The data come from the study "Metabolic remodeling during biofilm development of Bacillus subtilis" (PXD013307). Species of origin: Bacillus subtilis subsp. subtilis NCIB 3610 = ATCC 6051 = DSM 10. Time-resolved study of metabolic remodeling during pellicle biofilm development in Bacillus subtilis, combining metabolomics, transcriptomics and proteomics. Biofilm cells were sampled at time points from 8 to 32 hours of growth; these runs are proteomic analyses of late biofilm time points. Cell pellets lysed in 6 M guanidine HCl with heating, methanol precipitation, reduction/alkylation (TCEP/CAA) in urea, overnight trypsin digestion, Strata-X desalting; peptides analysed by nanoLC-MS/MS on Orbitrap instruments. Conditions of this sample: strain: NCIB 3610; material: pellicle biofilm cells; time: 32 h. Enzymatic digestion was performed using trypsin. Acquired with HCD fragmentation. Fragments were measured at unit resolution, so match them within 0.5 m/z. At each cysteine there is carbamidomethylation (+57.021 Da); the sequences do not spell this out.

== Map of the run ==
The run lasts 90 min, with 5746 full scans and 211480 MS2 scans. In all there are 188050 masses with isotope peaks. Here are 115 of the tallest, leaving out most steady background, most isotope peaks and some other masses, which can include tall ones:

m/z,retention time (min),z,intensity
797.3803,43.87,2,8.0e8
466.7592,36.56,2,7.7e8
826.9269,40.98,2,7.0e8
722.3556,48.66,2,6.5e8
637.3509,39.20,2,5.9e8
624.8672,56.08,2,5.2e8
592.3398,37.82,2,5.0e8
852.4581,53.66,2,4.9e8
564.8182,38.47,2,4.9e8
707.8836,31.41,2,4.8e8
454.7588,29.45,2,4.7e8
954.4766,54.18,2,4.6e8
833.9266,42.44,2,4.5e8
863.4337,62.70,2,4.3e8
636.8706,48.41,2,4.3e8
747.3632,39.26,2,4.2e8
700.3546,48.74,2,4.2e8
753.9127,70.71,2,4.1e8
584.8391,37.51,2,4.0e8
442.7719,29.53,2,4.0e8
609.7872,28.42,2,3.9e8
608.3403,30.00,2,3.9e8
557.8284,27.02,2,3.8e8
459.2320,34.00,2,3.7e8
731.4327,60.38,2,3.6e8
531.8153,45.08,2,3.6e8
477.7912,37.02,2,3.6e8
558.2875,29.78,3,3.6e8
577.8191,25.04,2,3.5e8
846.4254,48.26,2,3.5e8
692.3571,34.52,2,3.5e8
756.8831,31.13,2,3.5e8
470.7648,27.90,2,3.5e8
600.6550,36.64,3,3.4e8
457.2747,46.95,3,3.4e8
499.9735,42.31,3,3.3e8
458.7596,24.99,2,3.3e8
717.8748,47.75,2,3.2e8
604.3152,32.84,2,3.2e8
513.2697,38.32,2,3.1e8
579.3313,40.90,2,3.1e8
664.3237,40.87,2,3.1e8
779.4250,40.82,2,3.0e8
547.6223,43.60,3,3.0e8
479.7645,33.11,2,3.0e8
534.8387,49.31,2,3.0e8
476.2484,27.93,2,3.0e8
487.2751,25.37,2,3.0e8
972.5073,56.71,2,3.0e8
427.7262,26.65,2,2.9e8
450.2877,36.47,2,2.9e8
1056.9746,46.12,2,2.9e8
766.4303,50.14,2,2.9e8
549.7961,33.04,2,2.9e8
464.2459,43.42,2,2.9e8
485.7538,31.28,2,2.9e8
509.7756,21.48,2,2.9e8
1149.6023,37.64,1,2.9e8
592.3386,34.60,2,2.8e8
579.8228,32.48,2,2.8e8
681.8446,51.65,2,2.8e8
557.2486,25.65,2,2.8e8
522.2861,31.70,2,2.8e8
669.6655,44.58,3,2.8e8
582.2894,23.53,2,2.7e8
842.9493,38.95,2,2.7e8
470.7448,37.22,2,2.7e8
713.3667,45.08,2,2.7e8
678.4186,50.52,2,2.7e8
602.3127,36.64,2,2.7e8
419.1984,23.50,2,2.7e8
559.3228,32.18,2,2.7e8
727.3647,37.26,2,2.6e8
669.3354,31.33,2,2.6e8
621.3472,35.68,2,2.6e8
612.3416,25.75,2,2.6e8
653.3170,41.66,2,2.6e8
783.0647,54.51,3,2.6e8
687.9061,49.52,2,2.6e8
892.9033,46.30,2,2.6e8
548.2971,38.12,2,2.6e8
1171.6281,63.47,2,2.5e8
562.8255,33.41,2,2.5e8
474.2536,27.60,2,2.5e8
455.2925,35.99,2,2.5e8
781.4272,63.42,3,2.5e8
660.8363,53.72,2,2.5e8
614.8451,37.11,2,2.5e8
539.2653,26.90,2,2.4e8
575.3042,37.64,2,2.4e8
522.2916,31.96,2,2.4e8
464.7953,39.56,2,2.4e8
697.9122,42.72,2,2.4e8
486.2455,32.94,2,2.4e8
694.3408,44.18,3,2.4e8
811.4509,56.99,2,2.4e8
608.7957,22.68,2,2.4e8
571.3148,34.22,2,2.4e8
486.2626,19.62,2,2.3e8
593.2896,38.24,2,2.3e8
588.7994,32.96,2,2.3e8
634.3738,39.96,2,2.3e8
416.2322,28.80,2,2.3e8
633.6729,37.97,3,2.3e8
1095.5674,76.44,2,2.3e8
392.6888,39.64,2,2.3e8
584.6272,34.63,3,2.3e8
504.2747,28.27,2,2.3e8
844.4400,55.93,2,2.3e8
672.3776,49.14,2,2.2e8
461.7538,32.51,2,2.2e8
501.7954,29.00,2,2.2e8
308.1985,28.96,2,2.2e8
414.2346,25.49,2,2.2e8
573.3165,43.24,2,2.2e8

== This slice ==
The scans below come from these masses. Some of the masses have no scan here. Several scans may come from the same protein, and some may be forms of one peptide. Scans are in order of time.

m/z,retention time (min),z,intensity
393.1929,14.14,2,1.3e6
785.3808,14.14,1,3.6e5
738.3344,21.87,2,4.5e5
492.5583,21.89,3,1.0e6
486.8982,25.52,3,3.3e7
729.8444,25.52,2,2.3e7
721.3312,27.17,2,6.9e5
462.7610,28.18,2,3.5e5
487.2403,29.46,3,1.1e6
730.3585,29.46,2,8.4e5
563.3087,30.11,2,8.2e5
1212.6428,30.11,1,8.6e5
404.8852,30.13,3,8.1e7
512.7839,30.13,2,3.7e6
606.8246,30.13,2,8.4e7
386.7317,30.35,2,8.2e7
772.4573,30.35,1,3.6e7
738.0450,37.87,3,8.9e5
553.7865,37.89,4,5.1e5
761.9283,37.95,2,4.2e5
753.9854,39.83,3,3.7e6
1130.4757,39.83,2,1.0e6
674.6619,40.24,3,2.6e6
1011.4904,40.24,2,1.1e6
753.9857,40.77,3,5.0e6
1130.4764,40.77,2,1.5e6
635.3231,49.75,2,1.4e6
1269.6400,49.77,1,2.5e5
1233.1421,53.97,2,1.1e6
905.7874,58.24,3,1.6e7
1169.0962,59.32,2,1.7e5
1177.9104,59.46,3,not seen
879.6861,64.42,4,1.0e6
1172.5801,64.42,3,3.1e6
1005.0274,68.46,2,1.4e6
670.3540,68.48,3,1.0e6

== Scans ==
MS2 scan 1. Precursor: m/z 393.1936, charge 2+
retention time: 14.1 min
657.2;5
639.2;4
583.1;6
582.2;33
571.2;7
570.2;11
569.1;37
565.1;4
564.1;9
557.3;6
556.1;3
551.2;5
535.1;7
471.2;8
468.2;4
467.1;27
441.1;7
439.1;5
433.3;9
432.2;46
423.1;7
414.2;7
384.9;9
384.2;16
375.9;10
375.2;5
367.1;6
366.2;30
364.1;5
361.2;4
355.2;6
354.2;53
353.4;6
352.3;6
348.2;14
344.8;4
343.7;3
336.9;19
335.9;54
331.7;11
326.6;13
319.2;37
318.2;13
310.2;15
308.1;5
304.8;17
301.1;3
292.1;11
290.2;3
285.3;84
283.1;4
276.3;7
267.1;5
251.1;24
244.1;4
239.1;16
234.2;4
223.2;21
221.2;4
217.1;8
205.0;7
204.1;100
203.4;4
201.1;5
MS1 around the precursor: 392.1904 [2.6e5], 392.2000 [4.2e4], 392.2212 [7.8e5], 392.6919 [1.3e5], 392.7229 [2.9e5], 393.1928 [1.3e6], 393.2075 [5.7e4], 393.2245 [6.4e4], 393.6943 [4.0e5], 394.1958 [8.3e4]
Call: DTHIDGK
Confidence: secure
Other contenders: n/a
Interpreted peaks: 204.1 y2 | 319.2 y3 | 432.2 y4 | 569.1 y5 | 285.3 y5(2+) | 335.9 y6(2+) | 217.1 b2 | 354.2 b3 | 467.1 b4 | 582.2 b5 | 639.2 b6 | 301.1 y3-H2O | 414.2 y4-H2O | 551.2 y5-H2O | 564.1 b5-H2O | 384.2 parent-H2O(2+) | 355.2 b3 13C | 433.3 y4 13C | 468.2 b4 13C | 565.1 b5-H2O 13C | 570.2 y5 13C | 583.1 b5 13C

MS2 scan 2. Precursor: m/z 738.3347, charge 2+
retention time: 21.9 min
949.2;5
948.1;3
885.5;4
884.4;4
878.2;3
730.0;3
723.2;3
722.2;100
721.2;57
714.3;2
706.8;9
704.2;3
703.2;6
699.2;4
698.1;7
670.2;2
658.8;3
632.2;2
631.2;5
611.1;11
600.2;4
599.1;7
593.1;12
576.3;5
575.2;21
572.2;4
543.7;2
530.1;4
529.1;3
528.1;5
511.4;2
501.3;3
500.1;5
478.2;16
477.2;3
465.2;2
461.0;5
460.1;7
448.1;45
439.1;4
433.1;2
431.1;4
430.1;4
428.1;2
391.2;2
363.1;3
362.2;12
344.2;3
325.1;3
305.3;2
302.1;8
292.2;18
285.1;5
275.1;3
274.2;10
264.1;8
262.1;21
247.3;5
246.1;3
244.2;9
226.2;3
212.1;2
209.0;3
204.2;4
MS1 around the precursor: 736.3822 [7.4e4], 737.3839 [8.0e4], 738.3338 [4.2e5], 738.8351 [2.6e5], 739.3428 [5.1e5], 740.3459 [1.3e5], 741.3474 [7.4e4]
Call: GGEFHAVM(ox)GPN(deam)GTGK
Confidence: probable
Other contenders: n/a
Interpreted peaks: 204.2 y2 | 305.3 y3 | 362.2 y4 | 477.2 y5 | 631.2 y7 | 244.2 b3 | 528.1 b5 | 599.1 b6 | 698.1 b7 | 344.2 y4-H2O | 884.4 b9-H2O | 600.2 b6 13C | 632.2 y7 13C | 699.2 b7 13C

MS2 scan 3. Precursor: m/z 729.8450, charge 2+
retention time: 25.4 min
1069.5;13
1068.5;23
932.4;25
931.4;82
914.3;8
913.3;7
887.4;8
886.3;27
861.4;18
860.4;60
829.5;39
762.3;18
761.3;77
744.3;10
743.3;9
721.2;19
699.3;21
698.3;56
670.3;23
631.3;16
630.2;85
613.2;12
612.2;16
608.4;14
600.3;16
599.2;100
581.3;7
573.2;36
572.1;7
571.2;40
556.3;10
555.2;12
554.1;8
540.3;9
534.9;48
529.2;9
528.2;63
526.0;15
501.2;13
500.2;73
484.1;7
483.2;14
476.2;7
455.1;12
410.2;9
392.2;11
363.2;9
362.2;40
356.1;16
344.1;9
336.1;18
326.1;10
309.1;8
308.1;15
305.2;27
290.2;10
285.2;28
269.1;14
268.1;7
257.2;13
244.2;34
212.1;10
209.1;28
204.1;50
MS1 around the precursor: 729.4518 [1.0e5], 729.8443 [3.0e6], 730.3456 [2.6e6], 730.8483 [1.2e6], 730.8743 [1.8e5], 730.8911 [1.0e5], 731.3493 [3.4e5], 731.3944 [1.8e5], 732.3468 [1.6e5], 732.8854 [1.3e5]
Relative to scan 2, the neutral mass is about 16.98 Da lighter. Shared peaks include scan 2's b3, b5, b6, b7, y2, y3 and y4.
Call: GGEFHAVMGPNGTGK
Confidence: secure
Other contenders: n/a
Interpreted peaks: 204.1 y2 | 305.2 y3 | 362.2 y4 | 476.2 y5 | 573.2 y6 | 630.2 y7 | 761.3 y8 | 860.4 y9 | 931.4 y10 | 1068.5 y11 | 534.9 y11(2+) | 608.4 y12(2+) | 244.2 b3 | 528.2 b5 | 599.2 b6 | 698.3 b7 | 886.3 b9 | 344.1 y4-H2O | 612.2 y7-H2O | 743.3 y8-H2O | 744.3 y8-NH3 | 913.3 y10-H2O | 581.3 b6-H2O | 500.2 a5 | 571.2 a6 | 670.3 a7 | 363.2 y4 13C | 529.2 b5 13C | 600.3 b6 13C | 631.3 y7 13C | 699.3 b7 13C | 762.3 y8 13C | 861.4 y9 13C | 887.4 b9 13C | 932.4 y10 13C | 1069.5 y11 13C

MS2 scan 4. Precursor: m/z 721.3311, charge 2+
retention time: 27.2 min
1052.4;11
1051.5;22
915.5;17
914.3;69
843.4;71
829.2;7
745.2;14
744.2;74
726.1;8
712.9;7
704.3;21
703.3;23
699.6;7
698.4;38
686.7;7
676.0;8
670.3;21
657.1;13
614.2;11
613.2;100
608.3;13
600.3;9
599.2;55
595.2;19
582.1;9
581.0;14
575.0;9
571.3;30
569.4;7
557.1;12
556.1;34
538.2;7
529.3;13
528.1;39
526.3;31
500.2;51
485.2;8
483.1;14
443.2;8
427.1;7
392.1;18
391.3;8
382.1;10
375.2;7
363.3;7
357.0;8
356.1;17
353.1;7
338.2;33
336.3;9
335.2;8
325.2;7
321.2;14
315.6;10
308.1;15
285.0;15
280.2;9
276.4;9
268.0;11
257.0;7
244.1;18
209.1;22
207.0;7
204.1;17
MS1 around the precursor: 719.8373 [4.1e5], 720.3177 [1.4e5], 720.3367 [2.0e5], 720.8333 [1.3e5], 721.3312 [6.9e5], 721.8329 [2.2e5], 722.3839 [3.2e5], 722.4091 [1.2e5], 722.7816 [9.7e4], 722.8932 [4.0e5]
Against scan 3, the neutral mass is about 17.03 Da lighter. Shared peaks include scan 3's b3, b5, b6, b7 and y2. Shifted by that mass: scan 3's y6 to 556.1, y7 to 613.2, y8 to 744.2, y9 to 843.4, y10 to 914.3.
Call: GGEFHAVMGPN(-nh3)GTGK
Confidence: favoured
Other contenders: n/a
Interpreted peaks: 204.1 y2 | 556.1 y6 | 613.2 y7 | 744.2 y8 | 843.4 y9 | 914.3 y10 | 1051.5 y11 | 526.3 y11(2+) | 244.1 b3 | 391.3 b4 | 528.1 b5 | 599.2 b6 | 698.4 b7 | 829.2 b8 | 538.2 y6-H2O | 595.2 y7-H2O | 581.0 b6-H2O | 363.3 a4 | 500.2 a5 | 571.3 a6 | 557.1 y6 13C | 600.3 b6 13C | 614.2 y7 13C | 745.2 y8 13C | 915.5 y10 13C | 1052.4 y11 13C

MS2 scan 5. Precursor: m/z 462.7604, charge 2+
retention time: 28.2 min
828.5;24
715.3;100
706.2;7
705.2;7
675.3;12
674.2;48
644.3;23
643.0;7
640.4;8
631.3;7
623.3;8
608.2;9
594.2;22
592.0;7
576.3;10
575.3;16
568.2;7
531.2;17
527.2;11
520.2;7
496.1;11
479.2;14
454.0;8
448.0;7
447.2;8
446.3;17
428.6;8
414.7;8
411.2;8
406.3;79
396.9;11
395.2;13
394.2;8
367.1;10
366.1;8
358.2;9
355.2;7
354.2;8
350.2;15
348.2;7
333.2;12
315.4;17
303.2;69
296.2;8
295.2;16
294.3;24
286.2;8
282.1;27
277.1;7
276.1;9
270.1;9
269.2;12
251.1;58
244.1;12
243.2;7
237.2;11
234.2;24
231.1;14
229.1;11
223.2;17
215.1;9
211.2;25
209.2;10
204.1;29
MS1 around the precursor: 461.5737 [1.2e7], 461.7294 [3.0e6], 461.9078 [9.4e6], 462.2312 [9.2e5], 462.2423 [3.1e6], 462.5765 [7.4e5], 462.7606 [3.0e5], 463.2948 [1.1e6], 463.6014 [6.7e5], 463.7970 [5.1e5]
Call: LHVEIEGK
Confidence: secure
Other contenders: n/a
Interpreted peaks: 204.1 y2 | 333.2 y3 | 446.3 y4 | 575.3 y5 | 674.2 y6 | 406.3 y7(2+) | 251.1 b2 | 350.2 b3 | 479.2 b4 | 223.2 a2 | 675.3 y6 13C

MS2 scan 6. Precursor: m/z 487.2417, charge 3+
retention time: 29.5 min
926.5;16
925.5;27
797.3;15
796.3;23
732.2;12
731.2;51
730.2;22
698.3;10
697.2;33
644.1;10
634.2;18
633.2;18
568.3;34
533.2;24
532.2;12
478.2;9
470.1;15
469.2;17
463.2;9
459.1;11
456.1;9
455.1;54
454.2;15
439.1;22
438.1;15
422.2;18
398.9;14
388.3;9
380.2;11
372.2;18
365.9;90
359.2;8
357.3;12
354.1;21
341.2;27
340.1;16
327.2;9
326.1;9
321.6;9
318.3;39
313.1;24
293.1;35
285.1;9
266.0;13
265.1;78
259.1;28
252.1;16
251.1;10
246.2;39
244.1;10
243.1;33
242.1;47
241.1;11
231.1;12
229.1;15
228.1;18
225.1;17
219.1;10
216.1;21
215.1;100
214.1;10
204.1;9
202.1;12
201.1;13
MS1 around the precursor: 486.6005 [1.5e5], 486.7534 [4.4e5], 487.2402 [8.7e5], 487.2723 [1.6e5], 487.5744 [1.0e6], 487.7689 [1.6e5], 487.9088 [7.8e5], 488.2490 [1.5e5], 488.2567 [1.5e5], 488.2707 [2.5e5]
Call: YEEIEVEIHNGK
Confidence: secure
Other contenders: n/a
Interpreted peaks: 204.1 y2 | 318.3 y3 | 455.1 y4 | 568.3 y5 | 697.2 y6 | 796.3 y7 | 398.9 y7(2+) | 925.5 y8 | 463.2 y8(2+) | 293.1 b2 | 422.2 b3 | 265.1 a2 | 456.1 y4 13C | 698.3 y6 13C | 797.3 y7 13C | 926.5 y8 13C

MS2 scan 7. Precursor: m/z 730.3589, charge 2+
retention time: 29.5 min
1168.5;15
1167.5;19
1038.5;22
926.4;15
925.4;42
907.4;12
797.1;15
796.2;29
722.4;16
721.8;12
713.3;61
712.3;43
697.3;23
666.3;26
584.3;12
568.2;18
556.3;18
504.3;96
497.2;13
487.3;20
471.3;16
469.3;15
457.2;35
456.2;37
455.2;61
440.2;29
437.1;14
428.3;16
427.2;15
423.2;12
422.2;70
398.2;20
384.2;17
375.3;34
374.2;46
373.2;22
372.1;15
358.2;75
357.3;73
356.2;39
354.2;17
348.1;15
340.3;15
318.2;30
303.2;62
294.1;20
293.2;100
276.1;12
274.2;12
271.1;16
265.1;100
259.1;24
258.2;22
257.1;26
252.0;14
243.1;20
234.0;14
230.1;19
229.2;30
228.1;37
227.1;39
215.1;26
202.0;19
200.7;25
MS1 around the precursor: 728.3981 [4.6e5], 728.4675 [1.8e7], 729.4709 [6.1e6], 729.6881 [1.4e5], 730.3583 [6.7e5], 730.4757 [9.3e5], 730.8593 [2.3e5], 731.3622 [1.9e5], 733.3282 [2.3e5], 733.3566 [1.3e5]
The same neutral mass as scan 6, in a different charge state and at about the same time. Recurring here: scan 6's b2, b3, y3, y4, y5, y6, y7 and y8.
Call: YEEIEVEIHNGK
Confidence: secure
Other contenders: n/a
Interpreted peaks: 318.2 y3 | 455.2 y4 | 568.2 y5 | 697.3 y6 | 796.2 y7 | 925.4 y8 | 1038.5 y9 | 1167.5 y10 | 584.3 y10(2+) | 293.2 b2 | 422.2 b3 | 907.4 y8-H2O | 265.1 a2 | 423.2 b3 13C | 797.1 y7 13C | 926.4 y8 13C | 1168.5 y10 13C

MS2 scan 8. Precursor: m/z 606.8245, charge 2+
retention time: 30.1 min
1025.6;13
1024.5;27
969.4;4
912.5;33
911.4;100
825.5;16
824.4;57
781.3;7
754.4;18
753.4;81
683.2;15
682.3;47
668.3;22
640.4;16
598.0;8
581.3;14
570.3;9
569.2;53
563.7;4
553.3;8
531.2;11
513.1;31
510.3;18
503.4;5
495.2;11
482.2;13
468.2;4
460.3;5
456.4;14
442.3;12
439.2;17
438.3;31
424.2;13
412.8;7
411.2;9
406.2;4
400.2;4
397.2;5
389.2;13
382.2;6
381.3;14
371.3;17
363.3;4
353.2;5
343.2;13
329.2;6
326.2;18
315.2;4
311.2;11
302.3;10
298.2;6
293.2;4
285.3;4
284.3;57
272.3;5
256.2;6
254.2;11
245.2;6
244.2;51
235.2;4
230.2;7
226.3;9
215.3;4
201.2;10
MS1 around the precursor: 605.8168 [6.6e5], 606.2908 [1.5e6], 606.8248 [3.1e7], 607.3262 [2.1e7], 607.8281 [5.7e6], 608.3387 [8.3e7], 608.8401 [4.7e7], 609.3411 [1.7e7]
Call: STLSAAIMGHPK
Confidence: secure
Other contenders: n/a
Interpreted peaks: 244.2 y2 | 381.3 y3 | 438.3 y4 | 569.2 y5 | 682.3 y6 | 753.4 y7 | 824.4 y8 | 412.8 y8(2+) | 911.4 y9 | 456.4 y9(2+) | 1024.5 y10 | 513.1 y10(2+) | 302.3 b3 | 389.2 b4 | 460.3 b5 | 531.2 b6 | 969.4 b10 | 363.3 y3-H2O | 442.3 b5-H2O | 598.0 parent-H2O(2+) | 570.3 y5 13C | 683.2 y6 13C | 754.4 y7 13C | 825.5 y8 13C | 912.5 y9 13C | 1025.6 y10 13C

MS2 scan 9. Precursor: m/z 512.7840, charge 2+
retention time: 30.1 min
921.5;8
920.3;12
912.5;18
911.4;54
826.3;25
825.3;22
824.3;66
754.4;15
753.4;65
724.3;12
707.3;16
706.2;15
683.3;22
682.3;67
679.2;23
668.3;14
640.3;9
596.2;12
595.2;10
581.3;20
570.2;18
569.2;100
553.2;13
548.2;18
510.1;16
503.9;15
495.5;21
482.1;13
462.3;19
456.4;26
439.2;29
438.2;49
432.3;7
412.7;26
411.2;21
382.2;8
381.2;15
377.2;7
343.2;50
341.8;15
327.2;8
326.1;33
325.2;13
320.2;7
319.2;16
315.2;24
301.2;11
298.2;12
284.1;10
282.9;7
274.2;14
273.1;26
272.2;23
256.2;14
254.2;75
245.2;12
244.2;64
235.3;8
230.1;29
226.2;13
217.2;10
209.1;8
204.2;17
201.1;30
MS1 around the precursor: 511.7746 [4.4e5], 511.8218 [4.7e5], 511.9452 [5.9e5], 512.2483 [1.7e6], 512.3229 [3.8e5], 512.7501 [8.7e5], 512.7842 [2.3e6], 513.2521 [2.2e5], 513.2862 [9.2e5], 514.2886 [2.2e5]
Compared with scan 8, the neutral mass is about 188.08 Da lighter. The two peak together, so the shorter may have broken off the longer in the ion source. Recurring here: scan 8's y3, y4, y5, y6, y7, y8, y8(2+) and y9. Shifted by that mass: that scan's b4 to 201.1 (b2 here), b5 to 272.2 (b3 here), b6 to 343.2 (b4 here).
Call: LSAAIMGHPK
Confidence: secure
Other contenders: n/a
Interpreted peaks: 381.2 y3 | 438.2 y4 | 569.2 y5 | 682.3 y6 | 341.8 y6(2+) | 753.4 y7 | 377.2 y7(2+) | 824.3 y8 | 412.7 y8(2+) | 911.4 y9 | 201.1 b2 | 272.2 b3 | 343.2 b4 | 254.2 b3-H2O | 325.2 b4-H2O | 315.2 a4 | 244.2 y2 or a3 | 456.4 y9(2+) or b5 | 503.9 parent-H2O(2+) | 570.2 y5 13C | 683.3 y6 13C | 754.4 y7 13C | 825.3 y8 13C | 912.5 y9 13C

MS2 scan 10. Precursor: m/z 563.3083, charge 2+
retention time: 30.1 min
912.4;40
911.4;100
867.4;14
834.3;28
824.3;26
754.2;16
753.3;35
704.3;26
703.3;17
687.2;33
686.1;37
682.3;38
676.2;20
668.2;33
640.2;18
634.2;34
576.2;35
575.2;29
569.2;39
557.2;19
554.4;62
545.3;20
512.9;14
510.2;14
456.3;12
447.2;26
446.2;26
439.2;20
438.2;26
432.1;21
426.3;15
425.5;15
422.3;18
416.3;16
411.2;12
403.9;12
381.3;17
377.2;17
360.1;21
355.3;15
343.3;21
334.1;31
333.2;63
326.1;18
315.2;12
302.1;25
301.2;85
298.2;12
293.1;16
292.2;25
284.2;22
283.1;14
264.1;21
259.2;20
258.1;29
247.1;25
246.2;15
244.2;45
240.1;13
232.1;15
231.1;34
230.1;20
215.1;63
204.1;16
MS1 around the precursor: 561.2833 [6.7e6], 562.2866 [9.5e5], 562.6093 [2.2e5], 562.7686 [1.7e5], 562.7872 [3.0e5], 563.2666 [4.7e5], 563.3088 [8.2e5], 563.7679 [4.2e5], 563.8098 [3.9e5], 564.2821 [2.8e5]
Compared with scan 8, the neutral mass is about 87.03 Da lighter. The two peak together, so the shorter may have broken off the longer in the ion source. Shared peaks include that scan's y4, y5, y6, y7, y8, y9, y9(2+) and y10(2+). Shifted by that mass: scan 8's b3 to 215.1 (b2 here), b4 to 302.1 (b3 here).
Call: TLSAAIMGHPK
Confidence: secure
Other contenders: n/a
Interpreted peaks: 244.2 y2 | 438.2 y4 | 569.2 y5 | 682.3 y6 | 753.3 y7 | 377.2 y7(2+) | 824.3 y8 | 911.4 y9 | 456.3 y9(2+) | 512.9 y10(2+) | 215.1 b2 | 302.1 b3 | 557.2 b6 | 284.2 b3-H2O | 554.4 parent-H2O(2+) | 754.2 y7 13C | 912.4 y9 13C

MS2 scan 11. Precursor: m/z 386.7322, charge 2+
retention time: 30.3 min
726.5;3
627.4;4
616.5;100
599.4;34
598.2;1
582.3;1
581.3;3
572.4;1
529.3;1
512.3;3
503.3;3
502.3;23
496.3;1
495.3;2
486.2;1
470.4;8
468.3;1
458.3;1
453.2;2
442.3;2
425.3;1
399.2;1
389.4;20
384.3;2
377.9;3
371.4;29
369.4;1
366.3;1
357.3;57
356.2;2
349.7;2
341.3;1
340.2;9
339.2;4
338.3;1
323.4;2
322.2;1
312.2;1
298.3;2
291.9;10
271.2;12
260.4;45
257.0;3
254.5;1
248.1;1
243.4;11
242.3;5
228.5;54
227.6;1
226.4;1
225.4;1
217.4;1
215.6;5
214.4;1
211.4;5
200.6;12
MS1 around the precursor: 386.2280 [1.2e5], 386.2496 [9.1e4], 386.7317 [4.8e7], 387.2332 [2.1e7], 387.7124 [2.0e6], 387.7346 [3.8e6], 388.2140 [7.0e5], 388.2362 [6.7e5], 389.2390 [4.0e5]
Call: GVNLEIK
Confidence: secure
Other contenders: n/a
Interpreted peaks: 260.4 y2 | 389.4 y3 | 502.3 y4 | 616.5 y5 | 271.2 b3 | 242.3 y2-H2O | 371.4 y3-H2O | 599.4 y5-NH3 | 495.3 b5-H2O | 356.2 a4 | 377.9 parent-H2O(2+) | 503.3 y4 13C

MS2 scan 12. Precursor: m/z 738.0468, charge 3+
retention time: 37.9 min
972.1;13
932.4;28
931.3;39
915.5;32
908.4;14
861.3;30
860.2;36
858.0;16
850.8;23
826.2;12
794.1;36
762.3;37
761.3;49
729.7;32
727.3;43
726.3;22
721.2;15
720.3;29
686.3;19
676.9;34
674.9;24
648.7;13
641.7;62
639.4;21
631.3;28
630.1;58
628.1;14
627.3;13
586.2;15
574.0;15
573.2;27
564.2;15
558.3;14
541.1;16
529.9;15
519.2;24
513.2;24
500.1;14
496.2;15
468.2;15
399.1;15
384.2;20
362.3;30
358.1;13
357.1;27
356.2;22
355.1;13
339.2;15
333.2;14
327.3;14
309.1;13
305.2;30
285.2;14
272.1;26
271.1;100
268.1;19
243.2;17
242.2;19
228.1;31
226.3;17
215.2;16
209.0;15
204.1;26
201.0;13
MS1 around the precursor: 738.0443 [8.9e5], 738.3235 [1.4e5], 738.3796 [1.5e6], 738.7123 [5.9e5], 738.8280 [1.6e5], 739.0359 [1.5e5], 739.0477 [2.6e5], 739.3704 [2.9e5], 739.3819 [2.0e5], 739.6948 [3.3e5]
Relative to scan 3, the neutral mass is about 753.44 Da heavier. Shared peaks include scan 3's y2, y3, y4, y6, y7, y8, y9 and y10.
Call: GVNLEIKGGEFHAVMGPNGTGK
Confidence: secure
Other contenders: n/a
Interpreted peaks: 204.1 y2 | 305.2 y3 | 362.3 y4 | 573.2 y6 | 630.1 y7 | 761.3 y8 | 860.2 y9 | 931.3 y10 | 729.7 y15(2+) | 794.1 y16(2+) | 271.1 b3 | 384.2 b4 | 513.2 b5 | 641.7 b12(2+) | 676.9 b13(2+) | 496.2 b5-NH3 | 726.3 b14(2+) or a7 | 631.3 y7 13C | 932.4 y10 13C

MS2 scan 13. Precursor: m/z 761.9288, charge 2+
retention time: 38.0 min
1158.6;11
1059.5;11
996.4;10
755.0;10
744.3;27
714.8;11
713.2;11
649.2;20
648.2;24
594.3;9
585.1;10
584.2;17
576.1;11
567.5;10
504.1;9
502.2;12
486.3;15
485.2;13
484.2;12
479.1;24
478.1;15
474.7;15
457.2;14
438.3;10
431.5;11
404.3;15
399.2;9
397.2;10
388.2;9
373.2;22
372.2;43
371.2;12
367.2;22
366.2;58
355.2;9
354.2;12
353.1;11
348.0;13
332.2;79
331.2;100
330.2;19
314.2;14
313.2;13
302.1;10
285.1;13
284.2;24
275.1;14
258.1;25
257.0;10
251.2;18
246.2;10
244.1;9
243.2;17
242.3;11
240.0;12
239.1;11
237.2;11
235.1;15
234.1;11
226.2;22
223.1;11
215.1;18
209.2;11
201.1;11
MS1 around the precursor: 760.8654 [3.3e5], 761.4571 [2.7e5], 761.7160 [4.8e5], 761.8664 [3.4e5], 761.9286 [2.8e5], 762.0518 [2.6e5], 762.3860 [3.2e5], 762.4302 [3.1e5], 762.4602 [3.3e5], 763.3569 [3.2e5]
Call: DLHVEIEGKEILK
Confidence: probable
Other contenders: n/a
Interpreted peaks: 502.2 y4 | 366.2 b3 | 594.3 b5 | 242.3 y2-H2O | 243.2 y2-NH3 | 201.1 a2

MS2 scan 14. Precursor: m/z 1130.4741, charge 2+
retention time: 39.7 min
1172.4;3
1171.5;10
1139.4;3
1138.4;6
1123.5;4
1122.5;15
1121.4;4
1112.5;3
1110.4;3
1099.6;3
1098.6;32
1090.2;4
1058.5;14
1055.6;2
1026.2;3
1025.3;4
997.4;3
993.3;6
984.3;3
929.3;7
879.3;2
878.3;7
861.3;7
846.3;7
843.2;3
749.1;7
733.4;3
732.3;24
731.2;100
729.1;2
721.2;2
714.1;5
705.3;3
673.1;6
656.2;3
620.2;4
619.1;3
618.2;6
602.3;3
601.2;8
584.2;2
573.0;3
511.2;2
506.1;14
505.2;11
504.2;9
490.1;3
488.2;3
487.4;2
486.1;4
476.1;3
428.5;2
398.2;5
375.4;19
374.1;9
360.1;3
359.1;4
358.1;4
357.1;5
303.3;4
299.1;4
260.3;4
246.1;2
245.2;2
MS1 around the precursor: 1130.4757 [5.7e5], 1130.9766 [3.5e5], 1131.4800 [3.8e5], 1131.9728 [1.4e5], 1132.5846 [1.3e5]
Call: KMDENMEFLEM(ox)DPEMAQR
Confidence: secure
Other contenders: n/a
Interpreted peaks: 374.1 y3 | 505.2 y4 | 846.3 y7 | 993.3 y8 | 1122.5 y9 | 504.2 b4 | 618.2 b5 | 878.3 b7 | 1025.3 b8 | 1138.4 b9 | 488.2 y4-NH3 | 486.1 b4-H2O | 601.2 b5-NH3 | 861.3 b7-NH3 | 476.1 a4 | 721.2 a6 | 997.4 a8 | 1110.4 a9 | 731.2 y6 or b6-H2O | 602.3 b5-NH3 13C | 879.3 b7 13C | 1026.2 b8 13C | 1123.5 y9 13C | 1139.4 b9 13C

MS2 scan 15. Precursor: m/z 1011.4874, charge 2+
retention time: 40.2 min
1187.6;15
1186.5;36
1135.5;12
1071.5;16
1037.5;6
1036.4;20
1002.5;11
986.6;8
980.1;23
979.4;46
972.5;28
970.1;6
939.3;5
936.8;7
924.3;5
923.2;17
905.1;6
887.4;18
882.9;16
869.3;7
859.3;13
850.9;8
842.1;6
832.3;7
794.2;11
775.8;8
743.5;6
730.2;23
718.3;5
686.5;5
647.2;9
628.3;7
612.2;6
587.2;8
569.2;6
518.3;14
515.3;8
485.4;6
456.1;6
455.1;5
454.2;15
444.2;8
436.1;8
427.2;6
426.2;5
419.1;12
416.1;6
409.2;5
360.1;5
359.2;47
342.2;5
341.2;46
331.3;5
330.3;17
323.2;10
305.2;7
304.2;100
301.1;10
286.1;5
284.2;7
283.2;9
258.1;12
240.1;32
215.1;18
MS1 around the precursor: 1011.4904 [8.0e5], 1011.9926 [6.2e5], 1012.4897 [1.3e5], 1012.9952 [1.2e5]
Call: GSITLDGKDVLEM(ox)EVDER
Confidence: secure
Other contenders: n/a
Interpreted peaks: 304.2 y2 | 419.1 y3 | 518.3 y4 | 647.2 y5 | 794.2 y6 | 923.2 y7 | 1036.4 y8 | 1135.5 y9 | 718.3 y12(2+) | 775.8 y13(2+) | 832.3 y14(2+) | 882.9 y15(2+) | 258.1 b3 | 359.2 b4 | 587.2 b6 | 887.4 b9 | 986.6 b10 | 286.1 y2-H2O | 240.1 b3-H2O | 341.2 b4-H2O | 454.2 b5-H2O | 569.2 b6-H2O | 869.3 b9-H2O | 444.2 a5 or b9(2+) | 1002.5 parent-H2O(2+) | 360.1 b4 13C | 455.1 b5-H2O 13C | 924.3 y7 13C | 1037.5 y8 13C

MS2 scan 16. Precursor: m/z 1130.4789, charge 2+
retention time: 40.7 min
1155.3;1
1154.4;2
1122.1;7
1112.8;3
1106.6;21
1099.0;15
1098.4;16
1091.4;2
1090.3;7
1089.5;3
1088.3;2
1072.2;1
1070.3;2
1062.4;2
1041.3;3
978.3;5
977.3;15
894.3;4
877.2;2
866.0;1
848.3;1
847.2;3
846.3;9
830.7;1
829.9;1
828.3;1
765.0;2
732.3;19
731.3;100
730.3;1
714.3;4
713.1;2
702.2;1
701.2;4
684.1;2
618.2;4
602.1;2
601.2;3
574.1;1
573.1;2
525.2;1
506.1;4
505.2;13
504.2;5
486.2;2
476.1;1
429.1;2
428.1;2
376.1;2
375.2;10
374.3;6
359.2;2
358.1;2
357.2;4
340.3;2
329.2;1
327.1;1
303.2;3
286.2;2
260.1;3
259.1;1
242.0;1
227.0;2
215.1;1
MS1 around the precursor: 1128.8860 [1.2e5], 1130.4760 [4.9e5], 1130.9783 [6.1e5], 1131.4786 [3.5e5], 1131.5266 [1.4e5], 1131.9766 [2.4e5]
The same precursor as scan 14. A modification may sit on another residue here, which would move the fragments between the two sites. Recurring here: scan 14's b4, b5, y3, y4 and y7.
Call: KMDENM(ox)EFLEMDPEMAQR
Confidence: secure
Other contenders: n/a
Interpreted peaks: 303.2 y2 | 374.3 y3 | 505.2 y4 | 731.3 y6 | 846.3 y7 | 977.3 y8 | 260.1 b2 | 375.2 b3 | 504.2 b4 | 618.2 b5 | 894.3 b7 | 1041.3 b8 | 714.3 y6-NH3 | 1089.5 y9-NH3 | 601.2 b5-NH3 | 376.1 b3 13C | 506.1 y4 13C | 602.1 b5-NH3 13C | 732.3 y6 13C | 847.2 y7 13C | 978.3 y8 13C

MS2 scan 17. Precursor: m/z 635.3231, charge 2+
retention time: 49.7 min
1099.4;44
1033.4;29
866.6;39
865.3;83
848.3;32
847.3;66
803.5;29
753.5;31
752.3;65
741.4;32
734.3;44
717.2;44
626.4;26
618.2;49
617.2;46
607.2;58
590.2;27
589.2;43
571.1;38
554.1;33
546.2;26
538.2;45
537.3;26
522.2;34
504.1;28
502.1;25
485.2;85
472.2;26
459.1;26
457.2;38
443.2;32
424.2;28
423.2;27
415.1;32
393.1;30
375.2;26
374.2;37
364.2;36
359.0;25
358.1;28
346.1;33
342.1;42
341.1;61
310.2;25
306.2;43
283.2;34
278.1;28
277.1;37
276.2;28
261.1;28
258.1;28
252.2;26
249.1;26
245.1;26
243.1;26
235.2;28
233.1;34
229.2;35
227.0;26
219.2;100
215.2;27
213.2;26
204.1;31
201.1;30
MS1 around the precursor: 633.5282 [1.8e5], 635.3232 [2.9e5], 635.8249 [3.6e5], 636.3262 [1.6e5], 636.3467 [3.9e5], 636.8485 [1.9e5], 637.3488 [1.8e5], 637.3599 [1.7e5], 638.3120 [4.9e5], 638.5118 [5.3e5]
Call: QPLYSYIVSAE
Confidence: secure
Other contenders: n/a
Interpreted peaks: 219.2 y2 | 306.2 y3 | 502.1 b4 | 589.2 b5 | 752.3 b6 | 865.3 b7 | 201.1 y2-H2O | 485.2 b4-NH3 | 1033.4 b9-H2O | 626.4 parent-H2O(2+) | 753.5 b6 13C

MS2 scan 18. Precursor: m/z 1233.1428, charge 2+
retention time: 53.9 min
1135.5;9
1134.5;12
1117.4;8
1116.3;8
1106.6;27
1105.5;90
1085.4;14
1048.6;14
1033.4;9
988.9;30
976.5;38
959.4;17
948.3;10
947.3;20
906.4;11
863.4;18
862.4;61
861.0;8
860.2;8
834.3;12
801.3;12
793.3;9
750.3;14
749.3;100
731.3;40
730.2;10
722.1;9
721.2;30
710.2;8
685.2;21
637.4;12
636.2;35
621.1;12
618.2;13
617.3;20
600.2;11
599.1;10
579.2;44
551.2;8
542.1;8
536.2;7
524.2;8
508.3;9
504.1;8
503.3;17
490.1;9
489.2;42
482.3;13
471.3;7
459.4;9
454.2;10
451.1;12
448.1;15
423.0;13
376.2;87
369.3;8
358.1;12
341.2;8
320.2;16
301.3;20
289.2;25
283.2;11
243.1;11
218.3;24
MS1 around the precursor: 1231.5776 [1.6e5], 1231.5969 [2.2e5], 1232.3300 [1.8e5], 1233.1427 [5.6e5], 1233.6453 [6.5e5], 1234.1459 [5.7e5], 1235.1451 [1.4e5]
Call: KGDFMGILNGTIIGTSENQLSAAK
Confidence: secure
Other contenders: n/a
Interpreted peaks: 289.2 y3 | 376.2 y4 | 489.2 y5 | 617.3 y6 | 731.3 y7 | 947.3 y9 | 1048.6 y10 | 1105.5 y11 | 448.1 b4 | 579.2 b5 | 636.2 b6 | 749.3 b7 | 862.4 b8 | 976.5 b9 | 1033.4 b10 | 1134.5 b11 | 988.9 b19(2+) | 358.1 y4-H2O | 471.3 y5-H2O | 959.4 b9-NH3 | 551.2 a5 | 490.1 y5 13C | 637.4 b6 13C | 750.3 b7 13C | 863.4 b8 13C | 948.3 y9 13C | 1106.6 y11 13C | 1135.5 b11 13C

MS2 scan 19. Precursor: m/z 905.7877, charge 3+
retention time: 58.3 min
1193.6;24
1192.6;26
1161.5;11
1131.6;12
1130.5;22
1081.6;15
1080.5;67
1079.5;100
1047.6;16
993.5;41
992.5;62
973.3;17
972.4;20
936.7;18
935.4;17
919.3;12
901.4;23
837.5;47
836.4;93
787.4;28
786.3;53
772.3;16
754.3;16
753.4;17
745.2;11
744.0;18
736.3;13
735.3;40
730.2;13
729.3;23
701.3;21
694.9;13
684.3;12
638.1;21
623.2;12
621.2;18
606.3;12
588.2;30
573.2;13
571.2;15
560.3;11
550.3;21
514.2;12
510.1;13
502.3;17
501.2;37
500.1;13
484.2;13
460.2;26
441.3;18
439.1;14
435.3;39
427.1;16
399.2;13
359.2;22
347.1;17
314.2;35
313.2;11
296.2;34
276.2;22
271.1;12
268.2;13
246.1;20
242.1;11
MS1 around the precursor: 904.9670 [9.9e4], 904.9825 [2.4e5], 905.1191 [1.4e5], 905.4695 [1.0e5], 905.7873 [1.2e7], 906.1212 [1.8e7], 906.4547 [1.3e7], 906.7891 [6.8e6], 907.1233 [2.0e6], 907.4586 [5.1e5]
Call: AQAGLFLAM(ox)QYPSEISGVTNADFLR
Confidence: secure
Other contenders: n/a
Interpreted peaks: 435.3 y3 | 550.3 y4 | 621.2 y5 | 735.3 y6 | 836.4 y7 | 935.4 y8 | 992.5 y9 | 1079.5 y10 | 1192.6 y11 | 972.4 y17(2+) | 271.1 b3 | 441.3 b5 | 588.2 b6 | 701.3 b7 | 1047.6 b10 | 571.2 b6-NH3 | 684.3 b7-NH3 | 901.4 b9-H2O | 560.3 a6 | 753.4 y14(2+) or b14-H2O(2+) | 736.3 y6 13C | 837.5 y7 13C | 993.5 y9 13C | 1080.5 y10 13C

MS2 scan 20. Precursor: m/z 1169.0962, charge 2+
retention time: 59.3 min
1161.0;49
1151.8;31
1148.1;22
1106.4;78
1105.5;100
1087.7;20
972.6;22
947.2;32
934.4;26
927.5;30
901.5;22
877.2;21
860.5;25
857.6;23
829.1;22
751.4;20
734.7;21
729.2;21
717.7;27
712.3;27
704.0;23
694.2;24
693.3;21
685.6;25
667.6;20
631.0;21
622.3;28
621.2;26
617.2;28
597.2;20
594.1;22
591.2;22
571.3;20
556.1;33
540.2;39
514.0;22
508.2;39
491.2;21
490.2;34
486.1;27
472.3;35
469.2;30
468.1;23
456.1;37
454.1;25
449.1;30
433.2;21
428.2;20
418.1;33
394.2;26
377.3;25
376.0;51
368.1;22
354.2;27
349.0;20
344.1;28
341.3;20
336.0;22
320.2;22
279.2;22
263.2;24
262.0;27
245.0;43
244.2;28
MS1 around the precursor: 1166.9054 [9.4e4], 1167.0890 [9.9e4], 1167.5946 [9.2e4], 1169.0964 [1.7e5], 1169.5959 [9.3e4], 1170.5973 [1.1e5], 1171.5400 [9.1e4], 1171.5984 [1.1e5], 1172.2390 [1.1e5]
Relative to scan 18, the neutral mass is about 128.09 Da lighter. Recurring here: scan 18's y4, y6, y9 and y11. Shifted by that mass: scan 18's b4 to 320.2 (b3 here), b6 to 508.2 (b5 here), b7 to 621.2 (b6 here).
Call: GDFMGILNGTIIGTSENQLSAAK
Confidence: probable
Other contenders: n/a
Interpreted peaks: 376.0 y4 | 617.2 y6 | 860.5 y8 | 947.2 y9 | 1105.5 y11 | 320.2 b3 | 508.2 b5 | 621.2 b6 | 433.2 b4-H2O | 877.2 a9 | 1161.0 parent-NH3(2+) | 1106.4 y11 13C

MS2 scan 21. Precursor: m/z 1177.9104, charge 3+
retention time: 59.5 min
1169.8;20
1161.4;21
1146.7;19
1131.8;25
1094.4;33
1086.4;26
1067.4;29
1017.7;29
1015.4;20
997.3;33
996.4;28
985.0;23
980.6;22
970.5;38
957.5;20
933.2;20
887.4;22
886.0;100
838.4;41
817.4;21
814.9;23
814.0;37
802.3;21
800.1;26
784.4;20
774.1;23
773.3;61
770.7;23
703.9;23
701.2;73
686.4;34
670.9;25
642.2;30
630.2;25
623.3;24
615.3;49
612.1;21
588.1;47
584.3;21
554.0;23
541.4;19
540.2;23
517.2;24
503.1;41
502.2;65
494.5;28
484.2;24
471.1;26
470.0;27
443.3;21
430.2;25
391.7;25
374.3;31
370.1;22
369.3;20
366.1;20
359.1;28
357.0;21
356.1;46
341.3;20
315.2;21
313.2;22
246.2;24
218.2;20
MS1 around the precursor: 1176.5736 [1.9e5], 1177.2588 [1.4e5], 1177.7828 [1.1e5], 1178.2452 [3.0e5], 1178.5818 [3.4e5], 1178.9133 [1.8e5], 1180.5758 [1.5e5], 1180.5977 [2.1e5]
Call: TVPQGM(ox)SALLAFNPDQEAEANEANMLSAIQQVK
Confidence: probable
Other contenders: n/a
Interpreted peaks: 246.2 y2 | 374.3 y3 | 502.2 y4 | 615.3 y5 | 686.4 y6 | 773.3 y7 | 1017.7 y9 | 630.2 b6 | 356.1 y3-H2O | 484.2 y4-H2O | 774.1 y7 13C

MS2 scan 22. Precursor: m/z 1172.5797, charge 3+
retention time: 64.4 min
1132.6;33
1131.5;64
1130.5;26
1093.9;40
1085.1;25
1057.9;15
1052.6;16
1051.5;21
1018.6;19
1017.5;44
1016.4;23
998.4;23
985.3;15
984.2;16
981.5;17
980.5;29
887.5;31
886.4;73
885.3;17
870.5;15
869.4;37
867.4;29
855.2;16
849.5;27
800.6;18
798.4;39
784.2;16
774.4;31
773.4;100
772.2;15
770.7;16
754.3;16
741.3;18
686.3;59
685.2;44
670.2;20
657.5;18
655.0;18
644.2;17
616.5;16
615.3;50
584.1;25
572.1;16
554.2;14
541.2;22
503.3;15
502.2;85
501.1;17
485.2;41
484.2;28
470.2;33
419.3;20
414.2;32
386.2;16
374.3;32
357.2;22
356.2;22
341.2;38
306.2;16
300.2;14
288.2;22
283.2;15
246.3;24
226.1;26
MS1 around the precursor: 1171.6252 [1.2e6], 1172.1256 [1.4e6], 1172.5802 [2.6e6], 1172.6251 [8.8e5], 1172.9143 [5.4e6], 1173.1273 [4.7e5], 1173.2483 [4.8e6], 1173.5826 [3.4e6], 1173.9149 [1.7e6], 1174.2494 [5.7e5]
Against scan 21, this peptide measures about 15.99 Da lighter. The peaks in common include that scan's y2, y3, y4, y5, y6, y7 and y9.
Call: TVPQGMSALLAFNPDQEAEANEANMLSAIQQVK
Confidence: probable
Other contenders: n/a
Interpreted peaks: 246.3 y2 | 374.3 y3 | 502.2 y4 | 615.3 y5 | 686.3 y6 | 773.4 y7 | 886.4 y8 | 1017.5 y9 | 1131.5 y10 | 1093.9 y20(2+) | 772.2 b8 | 885.3 b9 | 998.4 b10 | 356.2 y3-H2O | 484.2 y4-H2O | 754.3 b8-H2O | 867.4 b9-H2O | 980.5 b10-H2O | 1051.5 b11-H2O | 503.3 y4 13C | 774.4 y7 13C | 887.5 y8 13C | 981.5 b10-H2O 13C | 1018.6 y9 13C | 1052.6 b11-H2O 13C | 1132.6 y10 13C

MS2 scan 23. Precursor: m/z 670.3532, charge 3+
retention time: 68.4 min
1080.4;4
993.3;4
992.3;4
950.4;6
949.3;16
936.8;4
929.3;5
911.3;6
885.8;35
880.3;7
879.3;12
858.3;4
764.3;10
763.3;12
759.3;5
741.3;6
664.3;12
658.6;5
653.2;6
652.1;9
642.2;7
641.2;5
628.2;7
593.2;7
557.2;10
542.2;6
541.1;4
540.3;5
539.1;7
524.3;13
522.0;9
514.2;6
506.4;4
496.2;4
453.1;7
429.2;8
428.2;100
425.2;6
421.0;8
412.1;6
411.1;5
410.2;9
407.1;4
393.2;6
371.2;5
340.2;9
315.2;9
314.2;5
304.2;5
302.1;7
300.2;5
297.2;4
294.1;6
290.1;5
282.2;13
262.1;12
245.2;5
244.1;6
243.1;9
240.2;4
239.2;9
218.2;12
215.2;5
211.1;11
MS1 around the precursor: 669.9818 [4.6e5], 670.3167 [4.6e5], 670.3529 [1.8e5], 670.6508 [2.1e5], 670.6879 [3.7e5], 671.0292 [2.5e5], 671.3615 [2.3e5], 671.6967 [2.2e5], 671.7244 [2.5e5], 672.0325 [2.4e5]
Call: QPYGIVTVAMGEGIADLFK
Confidence: secure
Other contenders: n/a
Interpreted peaks: 294.1 y2 | 407.1 y3 | 593.2 y5 | 763.3 y7 | 949.3 y9 | 1080.4 y10 | 759.3 b7 | 929.3 b9 | 652.1 b13(2+) | 428.2 b4-H2O | 542.2 b5-NH3 | 741.3 b7-H2O | 911.3 b9-H2O | 522.0 b10-H2O(2+) or y4 | 664.3 parent-H2O(3+) | 429.2 b4-H2O 13C | 950.4 y9 13C

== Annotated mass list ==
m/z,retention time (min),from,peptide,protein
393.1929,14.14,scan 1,DTHIDGK,yloV
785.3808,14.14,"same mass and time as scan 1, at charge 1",DTHIDGK,yloV
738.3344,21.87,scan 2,GGEFHAVM(ox)GPN(deam)GTGK,sufC
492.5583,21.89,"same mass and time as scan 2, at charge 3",GGEFHAVM(ox)GPN(deam)GTGK,sufC
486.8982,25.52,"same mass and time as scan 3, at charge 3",GGEFHAVMGPNGTGK,sufC
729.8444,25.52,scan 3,GGEFHAVMGPNGTGK,sufC
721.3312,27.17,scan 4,GGEFHAVMGPN(-nh3)GTGK (uncertain),"sufC, if the peptide is right"
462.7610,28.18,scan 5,LHVEIEGK,sufC
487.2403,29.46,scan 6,YEEIEVEIHNGK,yloV
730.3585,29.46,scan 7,YEEIEVEIHNGK,yloV
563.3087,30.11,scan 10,TLSAAIMGHPK,sufC
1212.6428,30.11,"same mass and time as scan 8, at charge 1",STLSAAIMGHPK,sufC
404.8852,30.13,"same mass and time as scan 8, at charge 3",STLSAAIMGHPK,sufC
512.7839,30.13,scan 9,LSAAIMGHPK,sufC
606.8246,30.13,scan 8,STLSAAIMGHPK,sufC
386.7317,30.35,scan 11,GVNLEIK,sufC
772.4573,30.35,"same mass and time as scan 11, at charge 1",GVNLEIK,sufC
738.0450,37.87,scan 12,GVNLEIKGGEFHAVMGPNGTGK,sufC
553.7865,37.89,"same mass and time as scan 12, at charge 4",GVNLEIKGGEFHAVMGPNGTGK,sufC
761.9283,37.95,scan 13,DLHVEIEGKEILK,sufC
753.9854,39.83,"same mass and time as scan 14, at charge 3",KMDENMEFLEM(ox)DPEMAQR,sufC
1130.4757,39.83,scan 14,KMDENMEFLEM(ox)DPEMAQR,sufC
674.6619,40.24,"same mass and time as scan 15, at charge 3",GSITLDGKDVLEM(ox)EVDER,sufC
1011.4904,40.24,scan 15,GSITLDGKDVLEM(ox)EVDER,sufC
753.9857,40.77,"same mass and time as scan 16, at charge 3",KMDENM(ox)EFLEMDPEMAQR,sufC
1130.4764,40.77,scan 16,KMDENM(ox)EFLEMDPEMAQR,sufC
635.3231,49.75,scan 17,QPLYSYIVSAE,yloV
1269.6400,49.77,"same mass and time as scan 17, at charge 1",QPLYSYIVSAE,yloV
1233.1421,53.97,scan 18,KGDFMGILNGTIIGTSENQLSAAK,yloV
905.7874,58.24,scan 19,AQAGLFLAM(ox)QYPSEISGVTNADFLR,sufC
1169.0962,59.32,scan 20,GDFMGILNGTIIGTSENQLSAAK,yloV
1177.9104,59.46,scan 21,TVPQGM(ox)SALLAFNPDQEAEANEANMLSAIQQVK,yloV
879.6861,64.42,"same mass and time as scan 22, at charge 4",TVPQGMSALLAFNPDQEAEANEANMLSAIQQVK,yloV
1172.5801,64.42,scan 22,TVPQGMSALLAFNPDQEAEANEANMLSAIQQVK,yloV
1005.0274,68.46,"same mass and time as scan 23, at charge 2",QPYGIVTVAMGEGIADLFK,yloV
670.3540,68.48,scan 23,QPYGIVTVAMGEGIADLFK,yloV

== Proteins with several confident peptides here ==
- Scans 1, 6, 7, 17, 18, 20, 21, 22 and 23: 7 peptides of Protein YloV (yloV, O34751). These scans cover residues 336-354, 418-450, 460-466, 470-493 and 531-553 of its 553 residues.
- Scans 2, 3, 5, 8, 9, 10, 11, 12, 13, 14, 15, 16 and 19: 11 peptides of Vegetative protein 296 (sufC, P80866). These scans cover residues 10-56, 62-104 and 125-142 of its 261 residues. Scan 4 may belong here too.